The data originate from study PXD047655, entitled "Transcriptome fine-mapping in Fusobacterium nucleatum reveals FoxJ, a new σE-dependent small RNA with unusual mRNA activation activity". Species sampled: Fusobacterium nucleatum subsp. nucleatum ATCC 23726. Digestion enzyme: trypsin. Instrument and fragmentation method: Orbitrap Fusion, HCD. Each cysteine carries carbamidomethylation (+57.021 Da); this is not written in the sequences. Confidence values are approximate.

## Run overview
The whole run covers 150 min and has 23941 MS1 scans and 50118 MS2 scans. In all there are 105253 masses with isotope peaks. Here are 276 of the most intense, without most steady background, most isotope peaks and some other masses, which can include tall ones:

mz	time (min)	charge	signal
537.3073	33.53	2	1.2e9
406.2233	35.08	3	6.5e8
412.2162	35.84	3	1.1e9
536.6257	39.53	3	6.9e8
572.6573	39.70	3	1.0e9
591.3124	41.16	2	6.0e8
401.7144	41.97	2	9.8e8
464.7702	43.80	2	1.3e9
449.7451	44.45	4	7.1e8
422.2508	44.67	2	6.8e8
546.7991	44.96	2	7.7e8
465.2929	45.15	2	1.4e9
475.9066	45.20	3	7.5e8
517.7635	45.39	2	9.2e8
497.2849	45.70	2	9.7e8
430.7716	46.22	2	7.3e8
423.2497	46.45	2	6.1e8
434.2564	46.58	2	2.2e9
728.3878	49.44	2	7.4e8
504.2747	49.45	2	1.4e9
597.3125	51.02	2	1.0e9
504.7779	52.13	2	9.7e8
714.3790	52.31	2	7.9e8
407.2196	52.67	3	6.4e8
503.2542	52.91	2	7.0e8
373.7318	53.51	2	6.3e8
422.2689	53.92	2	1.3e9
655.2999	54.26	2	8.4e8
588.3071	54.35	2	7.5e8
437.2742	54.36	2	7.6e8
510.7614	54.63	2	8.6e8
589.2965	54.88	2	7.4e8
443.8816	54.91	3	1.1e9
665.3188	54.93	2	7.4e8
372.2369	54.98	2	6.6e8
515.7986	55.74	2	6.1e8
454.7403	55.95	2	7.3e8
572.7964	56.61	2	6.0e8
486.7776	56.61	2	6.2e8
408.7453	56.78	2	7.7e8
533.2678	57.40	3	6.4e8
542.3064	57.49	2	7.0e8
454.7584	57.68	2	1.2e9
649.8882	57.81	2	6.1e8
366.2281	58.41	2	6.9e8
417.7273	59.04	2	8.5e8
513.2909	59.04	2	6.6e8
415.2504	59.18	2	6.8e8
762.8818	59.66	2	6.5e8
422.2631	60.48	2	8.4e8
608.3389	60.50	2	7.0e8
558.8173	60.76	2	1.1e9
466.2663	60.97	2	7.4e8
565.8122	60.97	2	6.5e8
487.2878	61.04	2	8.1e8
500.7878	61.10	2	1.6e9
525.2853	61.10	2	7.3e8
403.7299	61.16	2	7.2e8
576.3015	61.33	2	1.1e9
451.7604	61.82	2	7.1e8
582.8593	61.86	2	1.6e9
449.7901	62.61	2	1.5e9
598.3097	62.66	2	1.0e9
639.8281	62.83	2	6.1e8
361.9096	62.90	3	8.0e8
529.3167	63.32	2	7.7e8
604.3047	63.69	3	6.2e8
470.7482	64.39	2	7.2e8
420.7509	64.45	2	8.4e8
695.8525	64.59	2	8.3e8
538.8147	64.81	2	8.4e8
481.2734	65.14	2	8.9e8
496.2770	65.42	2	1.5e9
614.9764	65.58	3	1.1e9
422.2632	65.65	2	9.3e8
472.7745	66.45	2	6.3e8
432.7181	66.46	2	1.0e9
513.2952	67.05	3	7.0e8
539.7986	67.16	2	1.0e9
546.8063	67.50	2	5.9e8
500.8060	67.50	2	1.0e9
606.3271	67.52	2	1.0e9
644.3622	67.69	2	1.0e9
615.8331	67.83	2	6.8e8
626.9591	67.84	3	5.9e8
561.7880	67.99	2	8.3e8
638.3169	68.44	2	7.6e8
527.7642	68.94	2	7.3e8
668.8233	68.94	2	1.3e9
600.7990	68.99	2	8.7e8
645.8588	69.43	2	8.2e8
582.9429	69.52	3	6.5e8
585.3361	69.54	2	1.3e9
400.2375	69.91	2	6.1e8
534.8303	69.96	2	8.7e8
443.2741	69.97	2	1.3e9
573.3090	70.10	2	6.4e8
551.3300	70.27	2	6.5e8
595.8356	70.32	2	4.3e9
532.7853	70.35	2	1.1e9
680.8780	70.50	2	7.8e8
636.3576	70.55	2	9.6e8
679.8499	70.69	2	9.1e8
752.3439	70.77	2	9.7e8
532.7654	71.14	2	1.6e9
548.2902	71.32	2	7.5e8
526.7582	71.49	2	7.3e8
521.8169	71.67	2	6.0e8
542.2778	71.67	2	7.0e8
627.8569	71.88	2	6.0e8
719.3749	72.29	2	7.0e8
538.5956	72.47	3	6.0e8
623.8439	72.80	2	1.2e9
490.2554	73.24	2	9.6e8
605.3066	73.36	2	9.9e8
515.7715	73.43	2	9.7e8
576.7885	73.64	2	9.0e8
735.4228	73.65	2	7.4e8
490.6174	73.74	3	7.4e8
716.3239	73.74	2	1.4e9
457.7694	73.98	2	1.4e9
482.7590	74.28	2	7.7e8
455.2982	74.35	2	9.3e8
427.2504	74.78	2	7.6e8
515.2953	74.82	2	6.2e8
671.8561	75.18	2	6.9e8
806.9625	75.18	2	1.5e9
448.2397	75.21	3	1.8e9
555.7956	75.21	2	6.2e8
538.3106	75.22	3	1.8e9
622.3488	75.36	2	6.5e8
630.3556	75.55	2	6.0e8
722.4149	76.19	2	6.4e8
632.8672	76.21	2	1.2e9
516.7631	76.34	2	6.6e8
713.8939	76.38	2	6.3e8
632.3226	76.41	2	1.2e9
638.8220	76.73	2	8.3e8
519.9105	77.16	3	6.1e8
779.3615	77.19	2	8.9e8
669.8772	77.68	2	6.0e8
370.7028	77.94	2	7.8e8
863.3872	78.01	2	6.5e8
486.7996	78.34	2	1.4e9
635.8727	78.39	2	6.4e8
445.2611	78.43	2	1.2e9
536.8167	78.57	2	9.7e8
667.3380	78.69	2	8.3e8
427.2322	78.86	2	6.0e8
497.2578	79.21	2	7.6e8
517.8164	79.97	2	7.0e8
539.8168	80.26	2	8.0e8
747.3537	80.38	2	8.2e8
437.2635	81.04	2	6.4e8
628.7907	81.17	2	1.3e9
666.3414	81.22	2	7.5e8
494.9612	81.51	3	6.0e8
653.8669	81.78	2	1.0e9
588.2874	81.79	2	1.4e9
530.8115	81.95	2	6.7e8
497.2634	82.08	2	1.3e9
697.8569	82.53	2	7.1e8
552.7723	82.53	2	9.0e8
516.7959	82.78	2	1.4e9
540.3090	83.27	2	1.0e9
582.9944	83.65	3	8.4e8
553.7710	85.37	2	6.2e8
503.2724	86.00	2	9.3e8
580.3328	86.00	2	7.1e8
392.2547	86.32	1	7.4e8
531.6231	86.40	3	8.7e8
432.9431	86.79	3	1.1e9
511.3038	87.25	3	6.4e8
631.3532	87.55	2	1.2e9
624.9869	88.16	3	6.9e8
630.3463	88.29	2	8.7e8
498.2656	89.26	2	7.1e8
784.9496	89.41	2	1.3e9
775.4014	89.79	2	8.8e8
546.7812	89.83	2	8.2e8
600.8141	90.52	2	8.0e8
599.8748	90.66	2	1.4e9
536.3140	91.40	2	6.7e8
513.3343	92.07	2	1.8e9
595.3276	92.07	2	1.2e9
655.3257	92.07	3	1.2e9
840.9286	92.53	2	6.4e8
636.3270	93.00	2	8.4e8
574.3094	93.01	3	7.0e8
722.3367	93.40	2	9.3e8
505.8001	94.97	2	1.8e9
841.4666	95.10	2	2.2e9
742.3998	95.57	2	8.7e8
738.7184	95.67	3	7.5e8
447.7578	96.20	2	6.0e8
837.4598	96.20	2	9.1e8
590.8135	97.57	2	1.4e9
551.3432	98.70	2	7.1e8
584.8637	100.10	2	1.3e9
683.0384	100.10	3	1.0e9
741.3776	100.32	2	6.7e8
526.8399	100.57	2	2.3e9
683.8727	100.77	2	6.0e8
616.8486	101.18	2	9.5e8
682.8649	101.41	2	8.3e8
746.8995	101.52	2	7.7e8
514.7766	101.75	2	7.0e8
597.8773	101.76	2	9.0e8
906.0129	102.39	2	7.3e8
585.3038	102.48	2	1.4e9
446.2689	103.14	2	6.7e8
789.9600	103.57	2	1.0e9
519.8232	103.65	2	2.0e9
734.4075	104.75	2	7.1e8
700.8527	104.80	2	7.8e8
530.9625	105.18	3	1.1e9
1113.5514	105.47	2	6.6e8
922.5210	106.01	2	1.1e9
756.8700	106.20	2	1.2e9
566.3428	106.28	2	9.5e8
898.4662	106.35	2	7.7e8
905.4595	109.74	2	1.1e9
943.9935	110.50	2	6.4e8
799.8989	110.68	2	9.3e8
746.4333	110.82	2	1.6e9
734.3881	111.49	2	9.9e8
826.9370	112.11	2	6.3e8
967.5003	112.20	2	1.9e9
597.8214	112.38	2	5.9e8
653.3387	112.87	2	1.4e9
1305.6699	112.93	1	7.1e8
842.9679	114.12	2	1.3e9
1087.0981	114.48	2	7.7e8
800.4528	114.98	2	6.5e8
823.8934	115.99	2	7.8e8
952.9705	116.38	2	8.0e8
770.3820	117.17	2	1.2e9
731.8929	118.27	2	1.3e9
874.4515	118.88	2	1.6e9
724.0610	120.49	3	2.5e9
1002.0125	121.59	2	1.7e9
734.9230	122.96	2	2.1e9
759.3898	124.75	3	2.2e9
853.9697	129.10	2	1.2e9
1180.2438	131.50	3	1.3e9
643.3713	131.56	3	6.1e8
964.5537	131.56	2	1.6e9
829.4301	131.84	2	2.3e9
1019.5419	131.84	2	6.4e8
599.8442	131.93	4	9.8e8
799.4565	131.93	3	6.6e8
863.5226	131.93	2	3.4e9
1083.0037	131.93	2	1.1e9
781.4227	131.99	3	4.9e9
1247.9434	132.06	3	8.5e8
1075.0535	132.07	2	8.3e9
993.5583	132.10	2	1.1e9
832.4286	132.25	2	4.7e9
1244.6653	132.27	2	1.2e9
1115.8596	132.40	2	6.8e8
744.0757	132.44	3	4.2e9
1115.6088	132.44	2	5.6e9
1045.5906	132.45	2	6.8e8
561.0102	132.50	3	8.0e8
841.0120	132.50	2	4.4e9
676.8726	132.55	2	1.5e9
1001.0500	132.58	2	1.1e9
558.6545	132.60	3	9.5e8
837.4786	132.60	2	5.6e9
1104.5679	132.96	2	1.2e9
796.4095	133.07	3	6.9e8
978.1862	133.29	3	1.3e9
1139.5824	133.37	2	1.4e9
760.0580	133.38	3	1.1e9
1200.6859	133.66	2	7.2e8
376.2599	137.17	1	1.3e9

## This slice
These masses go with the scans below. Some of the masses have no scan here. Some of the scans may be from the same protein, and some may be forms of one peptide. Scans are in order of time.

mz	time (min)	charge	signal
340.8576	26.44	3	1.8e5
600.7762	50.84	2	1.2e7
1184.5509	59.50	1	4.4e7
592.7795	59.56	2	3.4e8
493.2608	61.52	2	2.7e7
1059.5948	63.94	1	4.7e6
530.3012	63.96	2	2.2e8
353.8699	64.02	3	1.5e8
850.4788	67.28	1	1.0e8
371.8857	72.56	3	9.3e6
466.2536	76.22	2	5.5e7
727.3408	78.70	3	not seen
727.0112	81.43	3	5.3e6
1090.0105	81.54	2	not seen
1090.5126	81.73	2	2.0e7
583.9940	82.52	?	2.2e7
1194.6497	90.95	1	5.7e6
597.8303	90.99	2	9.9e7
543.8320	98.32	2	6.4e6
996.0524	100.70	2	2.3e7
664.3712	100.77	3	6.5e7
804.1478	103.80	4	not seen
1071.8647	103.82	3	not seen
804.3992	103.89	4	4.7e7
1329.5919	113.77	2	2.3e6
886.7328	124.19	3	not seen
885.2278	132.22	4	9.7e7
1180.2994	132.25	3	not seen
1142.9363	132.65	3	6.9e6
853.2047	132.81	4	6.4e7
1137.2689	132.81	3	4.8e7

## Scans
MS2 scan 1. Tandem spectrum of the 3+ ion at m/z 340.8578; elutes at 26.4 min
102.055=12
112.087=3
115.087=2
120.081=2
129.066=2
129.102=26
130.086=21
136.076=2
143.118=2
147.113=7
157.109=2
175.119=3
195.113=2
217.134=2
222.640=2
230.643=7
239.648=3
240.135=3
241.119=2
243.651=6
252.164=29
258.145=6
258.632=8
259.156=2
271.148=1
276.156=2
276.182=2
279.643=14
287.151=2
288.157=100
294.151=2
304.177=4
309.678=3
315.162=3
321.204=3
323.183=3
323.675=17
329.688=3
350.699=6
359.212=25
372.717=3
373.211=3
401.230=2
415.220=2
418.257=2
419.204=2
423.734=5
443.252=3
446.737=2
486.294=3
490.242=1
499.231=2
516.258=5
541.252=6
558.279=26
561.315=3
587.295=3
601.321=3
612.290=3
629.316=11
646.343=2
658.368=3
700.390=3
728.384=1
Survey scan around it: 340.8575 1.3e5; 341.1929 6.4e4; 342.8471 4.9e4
What each peak is: [(147.11, "y1"), (276.16, "y2"), (304.18, "b2"), (230.64, "b3(2+)"), (288.16, "b4(2+)"), (646.34, "b5"), (323.68, "b5(2+)"), (373.21, "b6(2+)"), (129.10, "y1-H2O"), (130.09, "y1-NH3"), (258.15, "y2-H2O"), (287.15, "b2-NH3"), (443.25, "b3-NH3"), (558.28, "b4-NH3"), (279.64, "b4-NH3(2+)"), (629.32, "b5-NH3"), (315.16, "b5-NH3(2+)"), (728.38, "b6-NH3"), (276.18, "a2"), (419.20, "int(FRD)"), (490.24, "int(FRDA)"), (102.06, "immonium E"), (112.09, "immonium R-NH3"), (120.08, "immonium F")]
Rank 1: RFRDAVEK
P(correct): 0.99

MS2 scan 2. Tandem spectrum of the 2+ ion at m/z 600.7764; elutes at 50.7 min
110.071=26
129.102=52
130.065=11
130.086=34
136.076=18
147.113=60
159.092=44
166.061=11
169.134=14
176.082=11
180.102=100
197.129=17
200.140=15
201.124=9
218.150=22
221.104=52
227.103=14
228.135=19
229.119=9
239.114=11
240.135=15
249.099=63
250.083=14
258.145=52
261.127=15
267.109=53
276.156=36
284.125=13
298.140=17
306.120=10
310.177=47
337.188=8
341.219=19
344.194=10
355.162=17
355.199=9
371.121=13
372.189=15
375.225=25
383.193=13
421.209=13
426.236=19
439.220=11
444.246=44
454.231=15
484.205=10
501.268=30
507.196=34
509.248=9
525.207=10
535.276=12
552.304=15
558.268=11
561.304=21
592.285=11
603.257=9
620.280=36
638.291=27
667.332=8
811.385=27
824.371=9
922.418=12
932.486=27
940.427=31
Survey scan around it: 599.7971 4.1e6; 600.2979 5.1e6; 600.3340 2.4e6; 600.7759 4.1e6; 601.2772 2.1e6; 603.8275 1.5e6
What each peak is: [(147.11, "y1"), (310.18, "y2"), (439.22, "y3"), (552.30, "y4"), (667.33, "y5"), (811.39, "y7"), (940.43, "y8"), (261.13, "b2"), (129.10, "y1-H2O"), (130.09, "y1-NH3"), (421.21, "y3-H2O"), (535.28, "y4-NH3"), (922.42, "y8-H2O"), (197.13, "b2-CH4SO"), (383.19, "b4-CH4SO"), (136.08, "immonium Y")]
Rank 1: LM[+15.9949]EGSDLEYK
P(correct): 0.99

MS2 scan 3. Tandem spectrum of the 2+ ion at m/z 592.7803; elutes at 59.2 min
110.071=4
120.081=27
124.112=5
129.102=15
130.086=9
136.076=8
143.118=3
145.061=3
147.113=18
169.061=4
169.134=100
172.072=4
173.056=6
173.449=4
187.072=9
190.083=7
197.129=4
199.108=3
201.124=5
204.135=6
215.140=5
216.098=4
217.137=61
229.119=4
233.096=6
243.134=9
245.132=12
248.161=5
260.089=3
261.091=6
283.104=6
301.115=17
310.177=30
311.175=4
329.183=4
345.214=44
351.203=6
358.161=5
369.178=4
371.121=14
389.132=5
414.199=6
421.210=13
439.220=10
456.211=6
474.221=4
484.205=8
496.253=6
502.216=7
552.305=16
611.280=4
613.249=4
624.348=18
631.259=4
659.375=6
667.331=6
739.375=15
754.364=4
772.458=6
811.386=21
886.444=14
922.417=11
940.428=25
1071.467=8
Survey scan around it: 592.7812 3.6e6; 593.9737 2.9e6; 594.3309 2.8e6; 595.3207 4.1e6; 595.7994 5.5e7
Compared with scan 2, the neutral mass is about 15.99 Da lighter. The peaks in common include scan 2's y1, y2, y3, y4, y5, y7 and y8. Moved by the same mass: scan 2's b2 to 245.13.
What each peak is: [(147.11, "y1"), (310.18, "y2"), (439.22, "y3"), (552.31, "y4"), (667.33, "y5"), (754.36, "y6"), (811.39, "y7"), (940.43, "y8"), (1071.47, "y9"), (245.13, "b2"), (129.10, "y1-H2O"), (130.09, "y1-NH3"), (421.21, "y3-H2O"), (922.42, "y8-H2O"), (217.14, "a2"), (260.09, "int(GSD)"), (358.16, "int(DLE)"), (389.13, "int(EGSD)"), (136.08, "immonium Y")]
Rank 1: LMEGSDLEYK
P(correct): 0.99

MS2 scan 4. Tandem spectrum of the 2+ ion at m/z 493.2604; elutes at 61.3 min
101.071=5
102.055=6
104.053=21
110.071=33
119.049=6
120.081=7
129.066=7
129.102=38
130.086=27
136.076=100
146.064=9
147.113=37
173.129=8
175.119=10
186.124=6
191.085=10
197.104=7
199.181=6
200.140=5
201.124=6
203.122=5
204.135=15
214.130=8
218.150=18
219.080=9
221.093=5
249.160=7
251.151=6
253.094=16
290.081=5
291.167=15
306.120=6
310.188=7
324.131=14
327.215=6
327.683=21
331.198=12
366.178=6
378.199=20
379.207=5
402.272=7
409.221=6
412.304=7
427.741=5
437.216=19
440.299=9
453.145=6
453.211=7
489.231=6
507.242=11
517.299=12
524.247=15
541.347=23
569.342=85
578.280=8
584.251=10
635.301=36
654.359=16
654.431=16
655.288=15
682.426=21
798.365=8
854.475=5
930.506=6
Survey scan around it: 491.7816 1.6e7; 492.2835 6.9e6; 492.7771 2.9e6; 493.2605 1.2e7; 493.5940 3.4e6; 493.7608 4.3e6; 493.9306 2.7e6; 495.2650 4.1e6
What each peak is: [(147.11, "y1"), (218.15, "y2"), (402.27, "y4"), (517.30, "y5"), (654.36, "y6"), (327.68, "y6(2+)"), (854.48, "y8"), (427.74, "y8(2+)"), (219.08, "b2"), (584.25, "b5"), (655.29, "b6"), (129.10, "y1-H2O"), (130.09, "y1-NH3"), (200.14, "y2-H2O"), (201.12, "y2-NH3"), (191.09, "a2"), (324.13, "int(HDA)"), (366.18, "int(LHD)"), (437.22, "int(LHDA)"), (453.21, "int(SLHD)"), (104.05, "immonium M"), (110.07, "immonium H")]
Rank 1: MSLHDAIAK
P(correct): 0.99

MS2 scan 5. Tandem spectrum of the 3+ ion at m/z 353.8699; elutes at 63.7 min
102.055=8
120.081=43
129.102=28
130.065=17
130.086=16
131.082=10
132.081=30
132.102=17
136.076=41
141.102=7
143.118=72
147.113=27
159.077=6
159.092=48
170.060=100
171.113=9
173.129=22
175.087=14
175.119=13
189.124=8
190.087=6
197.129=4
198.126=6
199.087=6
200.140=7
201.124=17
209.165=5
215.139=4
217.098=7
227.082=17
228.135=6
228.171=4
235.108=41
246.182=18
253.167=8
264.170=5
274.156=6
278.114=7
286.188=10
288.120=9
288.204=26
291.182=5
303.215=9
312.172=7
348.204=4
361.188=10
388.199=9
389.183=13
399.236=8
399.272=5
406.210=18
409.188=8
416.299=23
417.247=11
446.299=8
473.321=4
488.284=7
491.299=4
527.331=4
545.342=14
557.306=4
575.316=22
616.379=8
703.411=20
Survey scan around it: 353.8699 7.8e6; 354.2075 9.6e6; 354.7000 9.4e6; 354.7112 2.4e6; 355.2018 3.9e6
What each peak is: [(147.11, "y1"), (303.22, "y2"), (416.30, "y3"), (545.34, "y4"), (616.38, "y5"), (703.41, "y6"), (129.10, "y1-H2O"), (130.09, "y1-NH3"), (286.19, "y2-NH3"), (399.27, "y3-NH3"), (200.14, "y3-NH3(2+)"), (527.33, "y4-H2O"), (264.17, "y4-H2O(2+)"), (288.12, "int(SAE)"), (399.24, "int(EIR)"), (102.06, "immonium E"), (159.09, "immonium W")]
Rank 1: WGISAEIRK
P(correct): 0.99

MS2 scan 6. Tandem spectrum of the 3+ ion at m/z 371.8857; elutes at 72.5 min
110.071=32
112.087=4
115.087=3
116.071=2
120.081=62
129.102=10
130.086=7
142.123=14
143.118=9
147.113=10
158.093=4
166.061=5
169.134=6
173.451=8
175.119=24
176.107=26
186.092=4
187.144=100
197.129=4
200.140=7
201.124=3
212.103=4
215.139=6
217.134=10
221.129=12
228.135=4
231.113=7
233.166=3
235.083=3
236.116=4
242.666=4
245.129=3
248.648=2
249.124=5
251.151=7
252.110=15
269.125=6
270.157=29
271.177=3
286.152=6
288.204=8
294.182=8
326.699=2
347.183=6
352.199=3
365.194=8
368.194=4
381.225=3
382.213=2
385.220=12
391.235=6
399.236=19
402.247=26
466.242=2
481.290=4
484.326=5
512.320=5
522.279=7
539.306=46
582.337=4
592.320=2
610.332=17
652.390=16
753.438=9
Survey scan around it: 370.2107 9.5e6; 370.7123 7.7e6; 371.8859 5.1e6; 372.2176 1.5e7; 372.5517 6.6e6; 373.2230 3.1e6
What each peak is: [(147.11, "y1"), (294.18, "y2"), (391.24, "y3"), (399.24, "b3"), (512.32, "b4"), (129.10, "y1-H2O"), (130.09, "y1-NH3"), (381.23, "b3-H2O"), (382.21, "b3-NH3"), (215.14, "a2"), (484.33, "a4"), (112.09, "immonium R-NH3"), (120.08, "immonium F")]
Rank 1: LERIPNPFK
P(correct): 0.99
Apparently also in the isolation window: TIFTIHNLR/3 at m/z 372.22, with y1 175.12, y2 288.20, y3 402.25, y4 539.31, y5 652.39, y6 753.44

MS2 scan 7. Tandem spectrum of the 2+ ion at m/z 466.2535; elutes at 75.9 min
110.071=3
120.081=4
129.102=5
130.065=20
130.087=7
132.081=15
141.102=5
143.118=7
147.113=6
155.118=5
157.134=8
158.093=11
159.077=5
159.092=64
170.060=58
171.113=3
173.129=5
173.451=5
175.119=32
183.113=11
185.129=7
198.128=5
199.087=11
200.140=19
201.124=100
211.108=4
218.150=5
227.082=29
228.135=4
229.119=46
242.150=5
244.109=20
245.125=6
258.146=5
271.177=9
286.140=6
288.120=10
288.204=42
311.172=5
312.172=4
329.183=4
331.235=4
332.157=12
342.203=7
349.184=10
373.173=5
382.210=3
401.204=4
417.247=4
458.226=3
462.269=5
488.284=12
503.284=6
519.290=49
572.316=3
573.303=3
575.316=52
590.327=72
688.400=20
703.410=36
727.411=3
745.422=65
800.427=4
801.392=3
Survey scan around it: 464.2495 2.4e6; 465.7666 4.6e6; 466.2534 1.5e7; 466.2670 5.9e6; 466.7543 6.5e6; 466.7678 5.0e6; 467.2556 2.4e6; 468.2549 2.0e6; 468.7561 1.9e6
Relative to scan 5, this peptide measures about 128.10 Da lighter. Shifted by that mass: scan 5's y2 to 175.12 (y1 here), y3 to 288.20 (y2 here), y4 to 417.25 (y3 here), y5 to 488.28 (y4 here), y6 to 575.32 (y5 here).
What each peak is: [(175.12, "y1"), (288.20, "y2"), (417.25, "y3"), (488.28, "y4"), (575.32, "y5"), (688.40, "y6"), (745.42, "y7"), (244.11, "b2"), (158.09, "y1-NH3"), (271.18, "y2-NH3"), (727.41, "y7-H2O"), (258.15, "int(GIS)"), (288.12, "int(SAE)"), (329.18, "int(GISA)"), (401.20, "int(ISAE)"), (159.09, "immonium W")]
Rank 1: WGISAEIR
P(correct): 0.99
Apparently also in the isolation window: DLLAGISSR/2 at m/z 466.26, with b2 229.12, b3 342.20, y3 349.18, y4 462.27, y5 519.29, y6 590.33, y7 703.41

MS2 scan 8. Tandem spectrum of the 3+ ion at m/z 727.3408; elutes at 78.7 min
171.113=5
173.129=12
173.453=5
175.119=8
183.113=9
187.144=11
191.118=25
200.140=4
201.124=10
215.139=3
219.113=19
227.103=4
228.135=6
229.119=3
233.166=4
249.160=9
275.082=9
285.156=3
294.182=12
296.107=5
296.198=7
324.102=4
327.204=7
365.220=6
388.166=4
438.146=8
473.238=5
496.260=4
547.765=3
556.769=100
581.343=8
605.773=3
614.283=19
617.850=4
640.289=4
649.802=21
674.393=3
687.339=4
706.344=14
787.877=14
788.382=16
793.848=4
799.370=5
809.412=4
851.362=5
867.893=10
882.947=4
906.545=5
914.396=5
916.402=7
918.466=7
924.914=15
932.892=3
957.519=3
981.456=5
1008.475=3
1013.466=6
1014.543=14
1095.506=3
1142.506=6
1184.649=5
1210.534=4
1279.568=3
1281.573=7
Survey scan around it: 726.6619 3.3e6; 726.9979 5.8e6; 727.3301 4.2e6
What each peak is: [(175.12, "y1"), (556.77, "y9(2+)"), (614.28, "y10(2+)"), (649.80, "y11(2+)"), (706.34, "y12(2+)"), (787.88, "y13(2+)"), (867.89, "y14(2+)"), (924.91, "y15(2+)"), (981.46, "y16(2+)"), (219.11, "b2"), (687.34, "y5-NH3"), (788.38, "y6-NH3"), (1008.48, "y8-NH3"), (1095.51, "y9-NH3"), (547.77, "y9-H2O(2+)"), (1210.53, "y10-NH3"), (605.77, "y10-NH3(2+)"), (1281.57, "y11-NH3"), (916.40, "y15-NH3(2+)"), (191.12, "a2"), (200.14, "int(IN-CO)"), (228.14, "int(IN)"), (275.08, "int(NC)"), (296.11, "int(CY-CO)"), (324.10, "int(CY)"), (388.17, "int(INC)"), (438.15, "int(NCY)")]
Rank 1: AFINCYIAN[+0.9840]SGYTNVCRR
P(correct): 0.99

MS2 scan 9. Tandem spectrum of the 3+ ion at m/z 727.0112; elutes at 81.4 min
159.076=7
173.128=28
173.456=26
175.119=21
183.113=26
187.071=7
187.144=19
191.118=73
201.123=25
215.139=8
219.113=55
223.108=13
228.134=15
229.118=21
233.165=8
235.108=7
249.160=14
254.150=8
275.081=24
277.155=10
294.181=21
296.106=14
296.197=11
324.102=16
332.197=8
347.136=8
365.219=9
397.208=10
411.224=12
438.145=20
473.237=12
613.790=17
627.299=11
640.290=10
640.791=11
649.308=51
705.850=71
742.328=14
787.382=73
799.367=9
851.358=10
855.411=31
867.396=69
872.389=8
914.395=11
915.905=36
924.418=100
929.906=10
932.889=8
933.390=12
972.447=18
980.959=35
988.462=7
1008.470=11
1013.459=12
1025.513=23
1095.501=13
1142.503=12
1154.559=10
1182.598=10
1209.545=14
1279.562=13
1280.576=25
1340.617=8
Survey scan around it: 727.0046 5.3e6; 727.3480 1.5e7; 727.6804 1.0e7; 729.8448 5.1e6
Relative to scan 8, this peptide measures about 0.99 Da lighter. The peaks in common include scan 8's b2 and y1. Shifted by that mass, divided by the ion's charge: scan 8's y10(2+) to 613.79, y11(2+) to 649.31, y12(2+) to 705.85, y13(2+) to 787.38, y14(2+) to 867.40.
What each peak is: [(175.12, "y1"), (613.79, "y10(2+)"), (649.31, "y11(2+)"), (705.85, "y12(2+)"), (787.38, "y13(2+)"), (867.40, "y14(2+)"), (924.42, "y15(2+)"), (980.96, "y16(2+)"), (219.11, "b2"), (332.20, "b3"), (1008.47, "y8-NH3"), (1095.50, "y9-NH3"), (1209.55, "y10-NH3"), (1280.58, "y11-NH3"), (640.79, "y11-NH3(2+)"), (915.91, "y15-NH3(2+)"), (972.45, "y16-NH3(2+)"), (191.12, "a2"), (228.13, "int(IN)"), (249.16, "int(YI-CO)"), (275.08, "int(NC)"), (277.16, "int(YI)"), (296.11, "int(CY-CO)"), (324.10, "int(CY)"), (438.15, "int(NCY)")]
Rank 1: AFINCYIANSGYTNVCRR
P(correct): 0.99
Apparently also in the isolation window: VTLYDGSYHEVDSSEMAFK/3 at m/z 726.66, with b2 201.12, y2 294.18, y3 365.22, y7 799.37, y8 914.40, y9 1013.46, y10 1142.50, y11 1279.56

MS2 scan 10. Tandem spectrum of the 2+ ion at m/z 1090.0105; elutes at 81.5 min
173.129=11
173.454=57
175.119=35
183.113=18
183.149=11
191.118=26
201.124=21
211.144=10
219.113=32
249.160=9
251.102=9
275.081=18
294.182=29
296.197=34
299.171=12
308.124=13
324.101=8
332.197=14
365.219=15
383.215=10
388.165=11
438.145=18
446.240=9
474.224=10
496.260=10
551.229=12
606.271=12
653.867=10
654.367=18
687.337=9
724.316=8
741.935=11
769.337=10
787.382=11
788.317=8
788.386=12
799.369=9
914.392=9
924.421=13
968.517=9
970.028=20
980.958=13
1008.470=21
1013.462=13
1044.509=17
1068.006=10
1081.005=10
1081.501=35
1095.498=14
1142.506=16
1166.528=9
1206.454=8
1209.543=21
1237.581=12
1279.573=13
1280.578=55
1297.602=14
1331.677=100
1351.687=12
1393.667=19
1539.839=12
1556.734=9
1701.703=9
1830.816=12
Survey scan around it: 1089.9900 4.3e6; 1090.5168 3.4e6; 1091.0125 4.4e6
Same neutral mass as scan 9, in a different charge state and at about the same time. Recurring here: scan 9's b2, b3, y1, y13(2+), y15(2+) and y16(2+).
What each peak is: [(175.12, "y1"), (1297.60, "y11"), (787.38, "y13(2+)"), (924.42, "y15(2+)"), (980.96, "y16(2+)"), (219.11, "b2"), (332.20, "b3"), (446.24, "b4"), (606.27, "b5"), (769.34, "b6"), (474.22, "y3-NH3"), (687.34, "y5-NH3"), (788.39, "y6-NH3"), (1008.47, "y8-NH3"), (1095.50, "y9-NH3"), (1209.54, "y10-NH3"), (1280.58, "y11-NH3"), (1393.67, "y12-NH3"), (1556.73, "y13-NH3"), (191.12, "a2"), (1081.01, "prec-H2O(2+)"), (1081.50, "prec-NH3(2+)"), (299.17, "int(IAN)"), (308.12, "int(SGY)"), (388.17, "int(INC)"), (438.15, "int(NCY)"), (551.23, "int(INCY)")]
Rank 1: AFINCYIANSGYTNVCRR
P(correct): 0.90
Apparently also in the isolation window: VTLYDGSYHEVDSSEMAFK/2 at m/z 1089.48, with b2 201.12, y2 294.18, y3 365.22, y4 496.26, y7 799.37, y8 914.39, y9 1013.46, y10 1142.51, y15 1701.70

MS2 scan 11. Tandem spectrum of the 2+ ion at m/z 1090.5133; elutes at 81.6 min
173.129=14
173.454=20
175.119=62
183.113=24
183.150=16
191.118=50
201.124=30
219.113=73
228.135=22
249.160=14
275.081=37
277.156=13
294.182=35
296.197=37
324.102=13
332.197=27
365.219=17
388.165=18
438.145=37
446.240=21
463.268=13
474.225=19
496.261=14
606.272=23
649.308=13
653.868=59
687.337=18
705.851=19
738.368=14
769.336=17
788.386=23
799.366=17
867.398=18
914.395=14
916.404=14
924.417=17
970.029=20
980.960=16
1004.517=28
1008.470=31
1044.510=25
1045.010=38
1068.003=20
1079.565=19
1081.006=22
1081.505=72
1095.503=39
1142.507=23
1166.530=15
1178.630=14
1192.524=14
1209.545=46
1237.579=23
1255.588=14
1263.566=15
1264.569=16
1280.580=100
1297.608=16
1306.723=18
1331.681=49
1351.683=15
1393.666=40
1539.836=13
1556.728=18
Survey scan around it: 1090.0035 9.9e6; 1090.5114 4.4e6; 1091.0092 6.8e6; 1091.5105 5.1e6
What each peak is: [(175.12, "y1"), (1297.61, "y11"), (649.31, "y11(2+)"), (705.85, "y12(2+)"), (867.40, "y14(2+)"), (924.42, "y15(2+)"), (980.96, "y16(2+)"), (219.11, "b2"), (332.20, "b3"), (446.24, "b4"), (606.27, "b5"), (769.34, "b6"), (474.23, "y3-NH3"), (687.34, "y5-NH3"), (788.39, "y6-NH3"), (1008.47, "y8-NH3"), (1095.50, "y9-NH3"), (1209.55, "y10-NH3"), (1280.58, "y11-NH3"), (1393.67, "y12-NH3"), (1556.73, "y13-NH3"), (191.12, "a2"), (1081.01, "prec-H2O(2+)"), (1081.51, "prec-NH3(2+)"), (228.14, "int(IN)"), (249.16, "int(YI-CO)"), (275.08, "int(NC)"), (277.16, "int(YI)"), (324.10, "int(CY)"), (388.17, "int(INC)"), (438.15, "int(NCY)")]
Rank 1: AFINCYIANSGYTNVCRR via the M+1 peak
P(correct): 0.90

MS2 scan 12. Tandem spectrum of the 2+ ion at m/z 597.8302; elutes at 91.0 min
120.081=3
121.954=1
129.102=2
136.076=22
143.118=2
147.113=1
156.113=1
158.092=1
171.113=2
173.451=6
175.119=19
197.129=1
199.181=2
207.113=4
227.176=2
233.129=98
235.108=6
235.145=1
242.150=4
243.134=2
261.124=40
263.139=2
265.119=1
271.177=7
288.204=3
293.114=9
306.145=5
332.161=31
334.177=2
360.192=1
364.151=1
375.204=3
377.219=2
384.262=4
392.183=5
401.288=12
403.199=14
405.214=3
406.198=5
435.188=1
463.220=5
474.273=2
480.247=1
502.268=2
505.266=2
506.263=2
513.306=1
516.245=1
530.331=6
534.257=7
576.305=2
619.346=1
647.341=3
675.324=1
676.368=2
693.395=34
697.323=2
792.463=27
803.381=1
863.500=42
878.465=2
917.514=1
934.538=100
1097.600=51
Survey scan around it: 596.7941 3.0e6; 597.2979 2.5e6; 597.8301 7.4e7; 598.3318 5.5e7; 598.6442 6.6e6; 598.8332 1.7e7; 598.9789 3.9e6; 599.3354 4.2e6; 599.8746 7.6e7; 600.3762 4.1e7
What each peak is: [(175.12, "y1"), (288.20, "y2"), (401.29, "y3"), (530.33, "y4"), (693.40, "y5"), (792.46, "y6"), (863.50, "y7"), (934.54, "y8"), (1097.60, "y9"), (261.12, "b2"), (332.16, "b3"), (403.20, "b4"), (502.27, "b5"), (158.09, "y1-NH3"), (271.18, "y2-NH3"), (384.26, "y3-NH3"), (513.31, "y4-NH3"), (676.37, "y5-NH3"), (917.51, "y8-NH3"), (233.13, "a2"), (375.20, "a4"), (474.27, "a5"), (143.12, "int(AV-CO)"), (171.11, "int(AV)"), (199.18, "int(II-CO)"), (207.11, "int(YA-CO)"), (227.18, "int(II)"), (235.11, "int(YA)"), (235.15, "int(VY-CO)"), (242.15, "int(AAV)"), (243.13, "int(EI)"), (263.14, "int(VY)"), (265.12, "int(YE-CO)"), (293.11, "int(YE)"), (306.15, "int(YAA)"), (334.18, "int(AVY)"), (392.18, "int(VYE)"), (405.21, "int(YAAV)"), (406.20, "int(YEI)"), (463.22, "int(AVYE)"), (505.27, "int(VYEI)"), (136.08, "immonium Y")]
Rank 1: PYAAVYEIIR
P(correct): 0.99

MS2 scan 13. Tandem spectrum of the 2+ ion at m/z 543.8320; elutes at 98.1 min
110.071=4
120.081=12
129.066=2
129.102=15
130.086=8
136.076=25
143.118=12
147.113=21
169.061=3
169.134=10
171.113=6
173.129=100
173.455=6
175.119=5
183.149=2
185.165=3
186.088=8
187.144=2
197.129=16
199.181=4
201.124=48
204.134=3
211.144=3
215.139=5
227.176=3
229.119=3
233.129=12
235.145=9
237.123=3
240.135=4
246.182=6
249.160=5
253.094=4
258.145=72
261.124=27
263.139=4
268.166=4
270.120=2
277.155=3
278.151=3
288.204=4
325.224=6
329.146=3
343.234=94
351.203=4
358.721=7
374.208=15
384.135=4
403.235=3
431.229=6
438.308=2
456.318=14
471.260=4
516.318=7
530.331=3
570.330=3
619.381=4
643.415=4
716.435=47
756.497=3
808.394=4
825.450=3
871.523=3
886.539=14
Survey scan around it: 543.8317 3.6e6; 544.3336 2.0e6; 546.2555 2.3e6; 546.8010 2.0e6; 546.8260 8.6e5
What each peak is: [(147.11, "y1"), (246.18, "y2"), (343.23, "y3"), (456.32, "y4"), (619.38, "y5"), (716.44, "y6"), (358.72, "y6(2+)"), (886.54, "y8"), (201.12, "b2"), (258.15, "b3"), (129.10, "y1-H2O"), (130.09, "y1-NH3"), (325.22, "y3-H2O"), (438.31, "y4-H2O"), (240.14, "b3-H2O"), (173.13, "a2"), (143.12, "int(LG-CO)"), (169.13, "int(PV-CO)"), (171.11, "int(LG)"), (183.15, "int(LP-CO)"), (197.13, "int(PV)"), (211.14, "int(LP)"), (233.13, "int(PY-CO)"), (249.16, "int(YL-CO)"), (261.12, "int(PY)"), (268.17, "int(GLP)"), (277.16, "int(YL)"), (374.21, "int(LPY)"), (431.23, "int(GLPY)"), (471.26, "int(PYLP)"), (570.33, "int(PYLPV)"), (136.08, "immonium Y")]
Rank 1: SLGLPYLPVK
P(correct): 0.99

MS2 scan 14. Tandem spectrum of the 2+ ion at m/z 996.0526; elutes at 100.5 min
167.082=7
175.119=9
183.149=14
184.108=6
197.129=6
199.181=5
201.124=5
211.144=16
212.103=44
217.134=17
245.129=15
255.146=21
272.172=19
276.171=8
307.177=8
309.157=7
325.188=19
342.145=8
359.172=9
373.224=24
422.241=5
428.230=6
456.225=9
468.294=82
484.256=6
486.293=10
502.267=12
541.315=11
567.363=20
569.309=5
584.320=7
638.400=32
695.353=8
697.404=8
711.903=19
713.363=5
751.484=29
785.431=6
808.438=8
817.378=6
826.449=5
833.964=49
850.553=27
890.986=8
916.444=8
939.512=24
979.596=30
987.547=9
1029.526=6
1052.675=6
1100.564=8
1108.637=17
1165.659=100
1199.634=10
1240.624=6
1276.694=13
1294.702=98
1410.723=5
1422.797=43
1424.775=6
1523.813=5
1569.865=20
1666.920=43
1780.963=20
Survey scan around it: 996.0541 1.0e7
What each peak is: [(175.12, "y1"), (272.17, "y2"), (468.29, "y4"), (567.36, "y5"), (638.40, "y6"), (751.48, "y7"), (850.55, "y8"), (979.60, "y9"), (1108.64, "y10"), (1165.66, "y11"), (1294.70, "y12"), (1422.80, "y13"), (711.90, "y13(2+)"), (1569.87, "y14"), (785.43, "y14(2+)"), (1666.92, "y15"), (833.96, "y15(2+)"), (1780.96, "y16"), (890.99, "y16(2+)"), (939.51, "y17(2+)"), (211.14, "b2"), (325.19, "b3"), (422.24, "b4"), (569.31, "b5"), (697.40, "b6"), (826.45, "b7"), (1240.62, "b11"), (1523.81, "b14"), (255.15, "y2-NH3"), (1276.69, "y12-H2O"), (307.18, "b3-H2O"), (808.44, "b7-H2O"), (183.15, "a2"), (541.32, "a5"), (987.55, "prec-NH3(2+)"), (184.11, "int(PN-CO)"), (197.13, "int(VP)"), (212.10, "int(PN)"), (217.13, "int(PF-CO)"), (245.13, "int(PF)"), (276.17, "int(FK)"), (309.16, "int(PNP)"), (359.17, "int(NPF)"), (373.22, "int(PFK)"), (456.23, "int(PNPF)"), (502.27, "int(PFKE)"), (584.32, "int(PNPFK)"), (713.36, "int(PNPFKE)")]
Rank 1: IPNPFKEGEEVIAVPVPR
P(correct): 0.99

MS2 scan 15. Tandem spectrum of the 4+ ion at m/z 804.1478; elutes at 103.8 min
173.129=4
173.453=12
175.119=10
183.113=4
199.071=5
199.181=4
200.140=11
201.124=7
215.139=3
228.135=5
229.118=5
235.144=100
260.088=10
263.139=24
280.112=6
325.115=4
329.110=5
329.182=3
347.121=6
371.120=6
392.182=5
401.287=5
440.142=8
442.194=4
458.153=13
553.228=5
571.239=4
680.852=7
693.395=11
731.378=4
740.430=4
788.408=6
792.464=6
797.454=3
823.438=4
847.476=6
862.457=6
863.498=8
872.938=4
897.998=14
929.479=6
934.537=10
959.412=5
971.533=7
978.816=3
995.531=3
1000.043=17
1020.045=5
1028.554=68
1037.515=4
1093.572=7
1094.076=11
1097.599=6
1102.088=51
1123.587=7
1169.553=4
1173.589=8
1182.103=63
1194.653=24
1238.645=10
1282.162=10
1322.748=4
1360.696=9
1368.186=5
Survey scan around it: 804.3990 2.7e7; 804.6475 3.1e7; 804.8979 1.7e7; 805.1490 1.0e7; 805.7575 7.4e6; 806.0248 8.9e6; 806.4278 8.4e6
Compared with scan 12, this peptide measures about 2018.92 Da heavier. Recurring here: scan 12's y1, y3, y5, y6, y7, y8 and y9.
What each peak is: [(175.12, "y1"), (401.29, "y3"), (693.40, "y5"), (792.46, "y6"), (863.50, "y7"), (934.54, "y8"), (1097.60, "y9"), (1194.65, "y10"), (1322.75, "y11"), (847.48, "y14(2+)"), (898.00, "y15(2+)"), (971.53, "y16(2+)"), (1000.04, "y17(2+)"), (1028.55, "y18(2+)"), (1102.09, "y19(2+)"), (1182.10, "y20(2+)"), (788.41, "y20(3+)"), (1238.65, "y21(2+)"), (1282.16, "y22(2+)"), (1368.19, "y24(2+)"), (263.14, "b2"), (392.18, "b3"), (1020.05, "y18-NH3(2+)"), (1093.57, "y19-NH3(2+)"), (1173.59, "y20-NH3(2+)"), (235.14, "a2"), (173.13, "int(SL-CO)"), (183.11, "int(SL-H2O)"), (201.12, "int(SL)"), (229.12, "int(VE)"), (260.09, "int(SGD)"), (347.12, "int(SGDS)"), (1094.08, "y19-NH3(2+) M+1")]
Rank 1: YVESGDSLCFGGFTTNRKPYAAVYEIIR
P(correct): 0.99

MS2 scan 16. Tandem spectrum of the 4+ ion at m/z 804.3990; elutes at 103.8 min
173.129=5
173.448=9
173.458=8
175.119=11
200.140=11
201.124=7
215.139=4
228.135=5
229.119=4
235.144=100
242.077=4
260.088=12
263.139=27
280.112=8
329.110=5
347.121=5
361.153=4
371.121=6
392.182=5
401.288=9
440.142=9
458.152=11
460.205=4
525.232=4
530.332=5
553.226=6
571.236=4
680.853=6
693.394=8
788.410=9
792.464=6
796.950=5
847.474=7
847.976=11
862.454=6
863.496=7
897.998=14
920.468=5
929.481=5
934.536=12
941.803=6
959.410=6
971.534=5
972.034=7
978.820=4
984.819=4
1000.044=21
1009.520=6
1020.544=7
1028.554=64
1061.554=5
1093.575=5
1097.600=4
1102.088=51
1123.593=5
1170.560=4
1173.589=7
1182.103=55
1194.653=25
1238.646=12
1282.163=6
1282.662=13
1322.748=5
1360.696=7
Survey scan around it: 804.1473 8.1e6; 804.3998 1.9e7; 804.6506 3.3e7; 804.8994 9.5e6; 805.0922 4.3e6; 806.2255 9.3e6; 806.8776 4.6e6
What each peak is: [(175.12, "y1"), (401.29, "y3"), (530.33, "y4"), (693.39, "y5"), (792.46, "y6"), (863.50, "y7"), (934.54, "y8"), (1097.60, "y9"), (1194.65, "y10"), (1322.75, "y11"), (796.95, "y13(2+)"), (847.47, "y14(2+)"), (898.00, "y15(2+)"), (971.53, "y16(2+)"), (1000.04, "y17(2+)"), (1028.55, "y18(2+)"), (1102.09, "y19(2+)"), (1182.10, "y20(2+)"), (788.41, "y20(3+)"), (1238.65, "y21(2+)"), (1282.16, "y22(2+)"), (263.14, "b2"), (392.18, "b3"), (1093.58, "y19-NH3(2+)"), (1173.59, "y20-NH3(2+)"), (235.14, "a2"), (173.13, "int(SL-CO)"), (201.12, "int(SL)"), (229.12, "int(VE)"), (242.08, "int(SGD-H2O)"), (260.09, "int(SGD)"), (347.12, "int(SGDS)"), (361.15, "int(SLC)"), (847.98, "y14(2+) M+1"), (972.03, "y16(2+) M+1"), (1282.66, "y22(2+) M+1")]
Rank 1: YVESGDSLCFGGFTTNRKPYAAVYEIIR via the M+1 peak
P(correct): 0.99

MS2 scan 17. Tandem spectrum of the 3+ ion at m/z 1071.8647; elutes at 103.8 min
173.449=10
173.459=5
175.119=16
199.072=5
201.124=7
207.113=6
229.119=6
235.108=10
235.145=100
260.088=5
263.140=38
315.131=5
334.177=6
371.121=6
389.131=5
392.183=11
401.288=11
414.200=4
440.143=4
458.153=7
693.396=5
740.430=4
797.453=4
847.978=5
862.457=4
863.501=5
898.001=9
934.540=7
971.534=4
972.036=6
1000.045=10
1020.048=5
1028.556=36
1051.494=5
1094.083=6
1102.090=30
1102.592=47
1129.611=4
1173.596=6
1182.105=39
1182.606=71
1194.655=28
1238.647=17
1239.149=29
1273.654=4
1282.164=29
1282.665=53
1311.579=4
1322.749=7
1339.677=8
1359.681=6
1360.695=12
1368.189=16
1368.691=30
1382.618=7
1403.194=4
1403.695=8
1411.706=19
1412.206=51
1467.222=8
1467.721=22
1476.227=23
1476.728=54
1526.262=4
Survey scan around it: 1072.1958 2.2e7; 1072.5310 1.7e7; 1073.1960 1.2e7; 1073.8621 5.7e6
The same neutral mass as scan 15, at another charge and at about the same time. Shared peaks include that scan's y16(2+), y17(2+), y18(2+), y19(2+), y20(2+), y21(2+), y22(2+) and y24(2+).
What each peak is: [(175.12, "y1"), (401.29, "y3"), (693.40, "y5"), (863.50, "y7"), (934.54, "y8"), (1194.66, "y10"), (1322.75, "y11"), (898.00, "y15(2+)"), (971.53, "y16(2+)"), (1000.05, "y17(2+)"), (1028.56, "y18(2+)"), (1102.09, "y19(2+)"), (1182.11, "y20(2+)"), (1238.65, "y21(2+)"), (1282.16, "y22(2+)"), (1339.68, "y23(2+)"), (1368.19, "y24(2+)"), (1411.71, "y25(2+)"), (1476.23, "y26(2+)"), (263.14, "b2"), (392.18, "b3"), (1020.05, "y18-NH3(2+)"), (1173.60, "y20-NH3(2+)"), (1273.65, "y22-NH3(2+)"), (1359.68, "y24-NH3(2+)"), (1403.19, "y25-NH3(2+)"), (1467.22, "y26-H2O(2+)"), (1467.72, "y26-NH3(2+)"), (235.15, "a2"), (201.12, "int(SL)"), (207.11, "int(YA-CO)"), (229.12, "int(VE)"), (235.11, "int(YA)"), (260.09, "int(SGD)"), (334.18, "int(AVY)"), (389.13, "int(ESGD)"), (972.04, "y16(2+) M+1"), (1102.59, "y19(2+) M+1"), (1182.61, "y20(2+) M+1"), (1239.15, "y21(2+) M+1"), (1282.67, "y22(2+) M+1"), (1368.69, "y24(2+) M+1"), (1403.70, "y25-NH3(2+) M+1"), (1412.21, "y25(2+) M+1"), (1476.73, "y26(2+) M+1")]
Rank 1: YVESGDSLCFGGFTTNRKPYAAVYEIIR
P(correct): 0.99

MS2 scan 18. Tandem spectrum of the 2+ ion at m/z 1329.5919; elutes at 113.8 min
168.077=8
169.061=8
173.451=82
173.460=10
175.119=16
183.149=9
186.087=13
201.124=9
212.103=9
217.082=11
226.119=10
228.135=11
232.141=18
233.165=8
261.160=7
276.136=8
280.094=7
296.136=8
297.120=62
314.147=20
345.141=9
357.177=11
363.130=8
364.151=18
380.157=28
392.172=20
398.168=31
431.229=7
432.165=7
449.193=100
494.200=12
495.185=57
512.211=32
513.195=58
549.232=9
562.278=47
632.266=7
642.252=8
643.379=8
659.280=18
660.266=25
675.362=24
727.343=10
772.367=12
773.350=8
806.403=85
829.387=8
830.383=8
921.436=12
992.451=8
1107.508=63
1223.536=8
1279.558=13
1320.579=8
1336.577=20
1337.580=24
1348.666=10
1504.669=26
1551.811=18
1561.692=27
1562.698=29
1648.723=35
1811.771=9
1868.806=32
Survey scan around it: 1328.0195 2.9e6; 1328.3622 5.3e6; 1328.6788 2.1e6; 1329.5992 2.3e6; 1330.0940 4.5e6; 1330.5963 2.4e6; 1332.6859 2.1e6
What each peak is: [(175.12, "y1"), (232.14, "y2"), (392.17, "y3"), (449.19, "y4"), (562.28, "y5"), (675.36, "y6"), (806.40, "y7"), (921.44, "y8"), (1107.51, "y9"), (1279.56, "y11"), (1336.58, "y12"), (1504.67, "y14"), (1561.69, "y15"), (1648.72, "y16"), (1811.77, "y17"), (1868.81, "y18"), (186.09, "b2"), (314.15, "b3"), (432.17, "y4-NH3"), (168.08, "b2-H2O"), (169.06, "b2-NH3"), (296.14, "b3-H2O"), (297.12, "b3-NH3"), (398.17, "b4-NH3"), (512.21, "b5-H2O"), (513.20, "b5-NH3"), (659.28, "b6-H2O"), (660.27, "b6-NH3"), (772.37, "b7-H2O"), (773.35, "b7-NH3"), (829.39, "b8-H2O"), (992.45, "b9-H2O"), (1320.58, "prec-H2O(2+)"), (217.08, "int(TD)"), (226.12, "int(GPA)"), (233.17, "int(FI-CO)"), (261.16, "int(FI)"), (345.14, "int(QTD)"), (364.15, "int(TDF)"), (1337.58, "y12 M+1"), (1562.70, "y15 M+1")]
Rank 1: QGQTDFIGYSGPAGGDWDMLIGCGR
P(correct): 0.99

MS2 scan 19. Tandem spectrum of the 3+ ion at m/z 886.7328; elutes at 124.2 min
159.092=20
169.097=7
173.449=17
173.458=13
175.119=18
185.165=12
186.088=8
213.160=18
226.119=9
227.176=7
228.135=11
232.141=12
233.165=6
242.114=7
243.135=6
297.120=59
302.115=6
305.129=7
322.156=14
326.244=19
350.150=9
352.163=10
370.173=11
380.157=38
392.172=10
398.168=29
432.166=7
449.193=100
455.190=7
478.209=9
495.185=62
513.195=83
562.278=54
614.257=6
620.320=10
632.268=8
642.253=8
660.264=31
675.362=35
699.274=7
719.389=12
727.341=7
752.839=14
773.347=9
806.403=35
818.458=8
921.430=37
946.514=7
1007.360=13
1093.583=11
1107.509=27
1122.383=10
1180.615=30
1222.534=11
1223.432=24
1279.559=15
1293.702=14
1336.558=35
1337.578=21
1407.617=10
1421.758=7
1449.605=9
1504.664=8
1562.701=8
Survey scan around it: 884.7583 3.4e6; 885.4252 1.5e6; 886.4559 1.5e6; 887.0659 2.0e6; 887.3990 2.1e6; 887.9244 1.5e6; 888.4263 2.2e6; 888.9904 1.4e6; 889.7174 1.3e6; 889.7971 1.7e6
The same neutral mass as scan 18, in a different charge state, but 10 min later. The peaks in common include that scan's y4, y5, y6, y7, y8, y9, y11 and y14.
What each peak is: [(175.12, "y1"), (232.14, "y2"), (392.17, "y3"), (449.19, "y4"), (562.28, "y5"), (675.36, "y6"), (806.40, "y7"), (921.43, "y8"), (1107.51, "y9"), (1222.53, "y10"), (1279.56, "y11"), (1407.62, "y13"), (1504.66, "y14"), (752.84, "y14(2+)"), (186.09, "b2"), (432.17, "y4-NH3"), (297.12, "b3-NH3"), (398.17, "b4-NH3"), (513.20, "b5-NH3"), (660.26, "b6-NH3"), (773.35, "b7-NH3"), (169.10, "int(PA)"), (226.12, "int(GPA)"), (227.18, "int(LI)"), (242.11, "int(SGP)"), (302.12, "int(DW)"), (159.09, "immonium W")]
Rank 1: QGQTDFIGYSGPAGGDWDMLIGCGR
P(correct): 0.99

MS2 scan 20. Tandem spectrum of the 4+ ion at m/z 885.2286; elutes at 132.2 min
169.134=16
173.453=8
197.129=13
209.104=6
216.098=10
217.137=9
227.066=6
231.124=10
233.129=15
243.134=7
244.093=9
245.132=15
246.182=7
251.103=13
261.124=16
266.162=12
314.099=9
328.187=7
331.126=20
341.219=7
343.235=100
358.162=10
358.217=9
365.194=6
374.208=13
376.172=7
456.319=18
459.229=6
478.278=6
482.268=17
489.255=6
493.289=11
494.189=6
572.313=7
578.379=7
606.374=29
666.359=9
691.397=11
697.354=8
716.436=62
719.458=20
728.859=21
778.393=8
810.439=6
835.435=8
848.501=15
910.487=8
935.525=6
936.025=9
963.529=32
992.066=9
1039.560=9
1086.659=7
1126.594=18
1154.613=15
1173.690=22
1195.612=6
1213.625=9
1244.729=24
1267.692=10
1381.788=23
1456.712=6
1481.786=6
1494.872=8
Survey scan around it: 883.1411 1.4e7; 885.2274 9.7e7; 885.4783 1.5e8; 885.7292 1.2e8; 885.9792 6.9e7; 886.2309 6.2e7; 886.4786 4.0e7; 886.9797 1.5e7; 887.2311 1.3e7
Against scan 13, this peptide measures about 2451.24 Da heavier. Recurring here: scan 13's y2, y3, y4 and y6.
What each peak is: [(246.18, "y2"), (343.24, "y3"), (456.32, "y4"), (716.44, "y6"), (1086.66, "y10"), (1173.69, "y11"), (1244.73, "y12"), (1381.79, "y13"), (691.40, "y13(2+)"), (1494.87, "y14"), (935.53, "y17(2+)"), (992.07, "y18(2+)"), (266.16, "b2"), (493.29, "b4"), (606.37, "b5"), (719.46, "b6"), (848.50, "b7"), (963.53, "b8"), (482.27, "b8(2+)"), (1126.59, "b9"), (1213.63, "b10"), (1456.71, "b12"), (728.86, "b12(2+)"), (778.39, "b13(2+)"), (1195.61, "b10-H2O"), (578.38, "a5"), (169.13, "int(PV-CO)"), (197.13, "int(PV)"), (209.10, "int(HA)"), (216.10, "int(SQ)"), (217.14, "int(IM-CO)"), (233.13, "int(PY-CO)"), (243.13, "int(LE)"), (244.09, "int(QD)"), (245.13, "int(IM)"), (251.10, "int(YS)"), (261.12, "int(PY)"), (328.19, "int(DVI)"), (331.13, "int(SQD)"), (341.22, "int(NLL)"), (358.16, "int(LED)"), (358.22, "int(IML)"), (365.19, "int(HNL)"), (374.21, "int(LPY)"), (376.17, "int(MLM)"), (459.23, "int(DVIM)"), (478.28, "int(HNLL)"), (489.26, "int(IMLM)"), (494.19, "int(DYSQ)"), (936.03, "y17(2+) M+1")]
Rank 1: KHNLLLEDYSQDVIMLMLHASSLGLPYLPVK
P(correct): 0.99

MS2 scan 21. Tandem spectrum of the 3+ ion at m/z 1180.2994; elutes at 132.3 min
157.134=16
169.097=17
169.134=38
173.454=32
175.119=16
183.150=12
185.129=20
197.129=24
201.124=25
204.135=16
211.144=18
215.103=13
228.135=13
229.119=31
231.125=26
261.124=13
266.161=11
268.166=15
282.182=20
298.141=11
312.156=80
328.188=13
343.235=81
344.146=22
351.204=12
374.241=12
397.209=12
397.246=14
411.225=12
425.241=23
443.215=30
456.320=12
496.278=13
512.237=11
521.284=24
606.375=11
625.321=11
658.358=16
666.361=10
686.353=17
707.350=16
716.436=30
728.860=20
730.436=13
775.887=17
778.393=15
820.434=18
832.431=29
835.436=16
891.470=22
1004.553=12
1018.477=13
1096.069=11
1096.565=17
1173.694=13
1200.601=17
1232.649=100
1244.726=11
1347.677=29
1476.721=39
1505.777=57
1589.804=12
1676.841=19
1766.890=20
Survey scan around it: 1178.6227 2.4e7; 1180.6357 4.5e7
What each peak is: [(343.24, "y3"), (456.32, "y4"), (716.44, "y6"), (1173.69, "y11"), (1244.73, "y12"), (266.16, "b2"), (606.38, "b5"), (728.86, "b12(2+)"), (778.39, "b13(2+)")]
Rank 1: KHNLLLEDYSQDVIMLMLHASSLGLPYLPVK via the M+1 peak
P(correct): 0.90

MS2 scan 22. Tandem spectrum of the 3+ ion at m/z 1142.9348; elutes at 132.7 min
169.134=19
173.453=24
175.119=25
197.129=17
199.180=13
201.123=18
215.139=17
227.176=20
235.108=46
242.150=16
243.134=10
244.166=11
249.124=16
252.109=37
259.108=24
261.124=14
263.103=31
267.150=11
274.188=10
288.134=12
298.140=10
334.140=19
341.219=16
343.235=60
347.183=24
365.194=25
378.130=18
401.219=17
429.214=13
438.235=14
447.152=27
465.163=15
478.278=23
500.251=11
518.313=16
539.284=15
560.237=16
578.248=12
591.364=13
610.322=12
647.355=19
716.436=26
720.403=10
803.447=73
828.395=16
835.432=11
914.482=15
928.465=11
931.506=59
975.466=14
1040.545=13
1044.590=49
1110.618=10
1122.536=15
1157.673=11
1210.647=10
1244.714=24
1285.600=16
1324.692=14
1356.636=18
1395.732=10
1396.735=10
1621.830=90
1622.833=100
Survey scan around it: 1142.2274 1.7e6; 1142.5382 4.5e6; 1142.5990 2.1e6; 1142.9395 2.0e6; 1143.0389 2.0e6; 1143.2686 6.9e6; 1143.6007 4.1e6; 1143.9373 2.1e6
What each peak is: [(343.24, "y3"), (716.44, "y6"), (252.11, "b2"), (365.19, "b3"), (478.28, "b4"), (591.36, "b5"), (720.40, "b6"), (835.43, "b7"), (347.18, "b3-H2O")]
Rank 1: HNLLLEDYSQDVIMLM[+15.9949]LHASSLGLPYLPVK via the M+1 peak
P(correct): 0.50
Alternatives: HNLLLEDYSQDVIM[+15.9949]LMLHASSLGLPYLPVK via the M+1 peak (prob. 0.40)

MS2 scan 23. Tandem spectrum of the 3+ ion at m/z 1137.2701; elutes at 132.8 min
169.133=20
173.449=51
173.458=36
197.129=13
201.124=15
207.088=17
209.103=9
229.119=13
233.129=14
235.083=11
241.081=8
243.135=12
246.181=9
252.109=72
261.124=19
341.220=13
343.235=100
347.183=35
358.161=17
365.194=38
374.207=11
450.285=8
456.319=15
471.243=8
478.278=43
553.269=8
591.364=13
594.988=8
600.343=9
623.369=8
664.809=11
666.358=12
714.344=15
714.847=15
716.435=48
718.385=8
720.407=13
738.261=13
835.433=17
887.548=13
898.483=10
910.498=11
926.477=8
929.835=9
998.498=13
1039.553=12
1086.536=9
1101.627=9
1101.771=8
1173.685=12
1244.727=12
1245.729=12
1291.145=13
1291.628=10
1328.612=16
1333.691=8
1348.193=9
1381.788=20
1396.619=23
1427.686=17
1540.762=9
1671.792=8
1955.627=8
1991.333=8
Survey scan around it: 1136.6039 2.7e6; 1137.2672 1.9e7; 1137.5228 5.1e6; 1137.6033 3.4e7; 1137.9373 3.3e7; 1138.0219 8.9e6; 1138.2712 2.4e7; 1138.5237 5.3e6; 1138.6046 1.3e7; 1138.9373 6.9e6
Relative to scan 20, the neutral mass is about 128.10 Da lighter. The peaks in common include scan 20's y2, y3, y4, y6, y11, y12 and y13. Moved by the same mass: that scan's b4 to 365.19 (b3 here), b5 to 478.28 (b4 here), b6 to 591.36 (b5 here), b7 to 720.41 (b6 here), b8 to 835.43 (b7 here).
What each peak is: [(246.18, "y2"), (343.24, "y3"), (456.32, "y4"), (716.44, "y6"), (1173.69, "y11"), (1244.73, "y12"), (1381.79, "y13"), (252.11, "b2"), (365.19, "b3"), (478.28, "b4"), (591.36, "b5"), (720.41, "b6"), (835.43, "b7"), (998.50, "b8"), (1328.61, "b11"), (664.81, "b11(2+)"), (1427.69, "b12"), (714.34, "b12(2+)"), (1540.76, "b13"), (1671.79, "b14"), (1291.15, "b23(2+)"), (235.08, "b2-NH3"), (347.18, "b3-H2O"), (450.29, "a4"), (169.13, "int(PV-CO)"), (197.13, "int(PV)"), (201.12, "int(SL)"), (209.10, "int(HA)"), (233.13, "int(PY-CO)"), (243.14, "int(LE)"), (261.12, "int(PY)"), (341.22, "int(NLL)"), (358.16, "int(LED)"), (374.21, "int(LPY)"), (471.24, "int(LLED)"), (714.85, "b12(2+) M+1"), (1245.73, "y12 M+1")]
Rank 1: HNLLLEDYSQDVIMLMLHASSLGLPYLPVK
P(correct): 0.99

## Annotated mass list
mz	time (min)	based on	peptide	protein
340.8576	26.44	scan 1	RFRDAVEK	gctA
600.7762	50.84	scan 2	LM[+15.9949]EGSDLEYK	gctA
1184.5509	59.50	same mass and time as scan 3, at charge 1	LMEGSDLEYK	gctA
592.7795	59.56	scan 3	LMEGSDLEYK	gctA
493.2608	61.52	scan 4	MSLHDAIAK	gctA
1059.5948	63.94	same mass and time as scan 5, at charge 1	WGISAEIRK	gctA
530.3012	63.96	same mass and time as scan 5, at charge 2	WGISAEIRK	gctA
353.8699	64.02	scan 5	WGISAEIRK	gctA
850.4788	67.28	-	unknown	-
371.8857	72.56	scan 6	LERIPNPFK	gctA
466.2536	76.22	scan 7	WGISAEIR	gctA
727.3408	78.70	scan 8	AFINCYIAN[+0.9840]SGYTNVCRR	gctA
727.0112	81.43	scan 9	AFINCYIANSGYTNVCRR	gctA
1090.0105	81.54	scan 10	AFINCYIANSGYTNVCRR	gctA
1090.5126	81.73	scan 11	AFINCYIANSGYTNVCRR via the M+1 peak	gctA
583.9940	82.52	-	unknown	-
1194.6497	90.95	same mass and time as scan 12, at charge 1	PYAAVYEIIR	gctA
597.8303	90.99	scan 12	PYAAVYEIIR	gctA
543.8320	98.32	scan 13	SLGLPYLPVK	gctA
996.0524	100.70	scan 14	IPNPFKEGEEVIAVPVPR	gctA
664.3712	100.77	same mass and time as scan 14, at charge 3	IPNPFKEGEEVIAVPVPR	gctA
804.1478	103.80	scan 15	YVESGDSLCFGGFTTNRKPYAAVYEIIR	gctA
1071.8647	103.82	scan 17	YVESGDSLCFGGFTTNRKPYAAVYEIIR	gctA
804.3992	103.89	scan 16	YVESGDSLCFGGFTTNRKPYAAVYEIIR via the M+1 peak	gctA
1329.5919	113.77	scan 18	QGQTDFIGYSGPAGGDWDMLIGCGR	gctA
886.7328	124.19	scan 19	QGQTDFIGYSGPAGGDWDMLIGCGR	gctA
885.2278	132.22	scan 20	KHNLLLEDYSQDVIMLMLHASSLGLPYLPVK	gctA
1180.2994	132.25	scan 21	KHNLLLEDYSQDVIMLMLHASSLGLPYLPVK via the M+1 peak	gctA
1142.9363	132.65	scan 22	HNLLLEDYSQDVIMLM[+15.9949]LHASSLGLPYLPVK via the M+1 peak (site uncertain)	gctA
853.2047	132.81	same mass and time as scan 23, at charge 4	HNLLLEDYSQDVIMLMLHASSLGLPYLPVK	gctA
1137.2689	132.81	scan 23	HNLLLEDYSQDVIMLMLHASSLGLPYLPVK	gctA

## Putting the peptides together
- Scans 1, 2, 3, 4, 5, 6, 7, 8, 9, 10, 11, 12, 13, 14, 15, 16, 17, 18, 19, 20, 21, 22 and 23: 14 peptides of Glutaconate CoA-transferase subunit A (gctA, D5RC25). These scans cover residues 5-66, 69-143 and 153-173 of its 321 residues.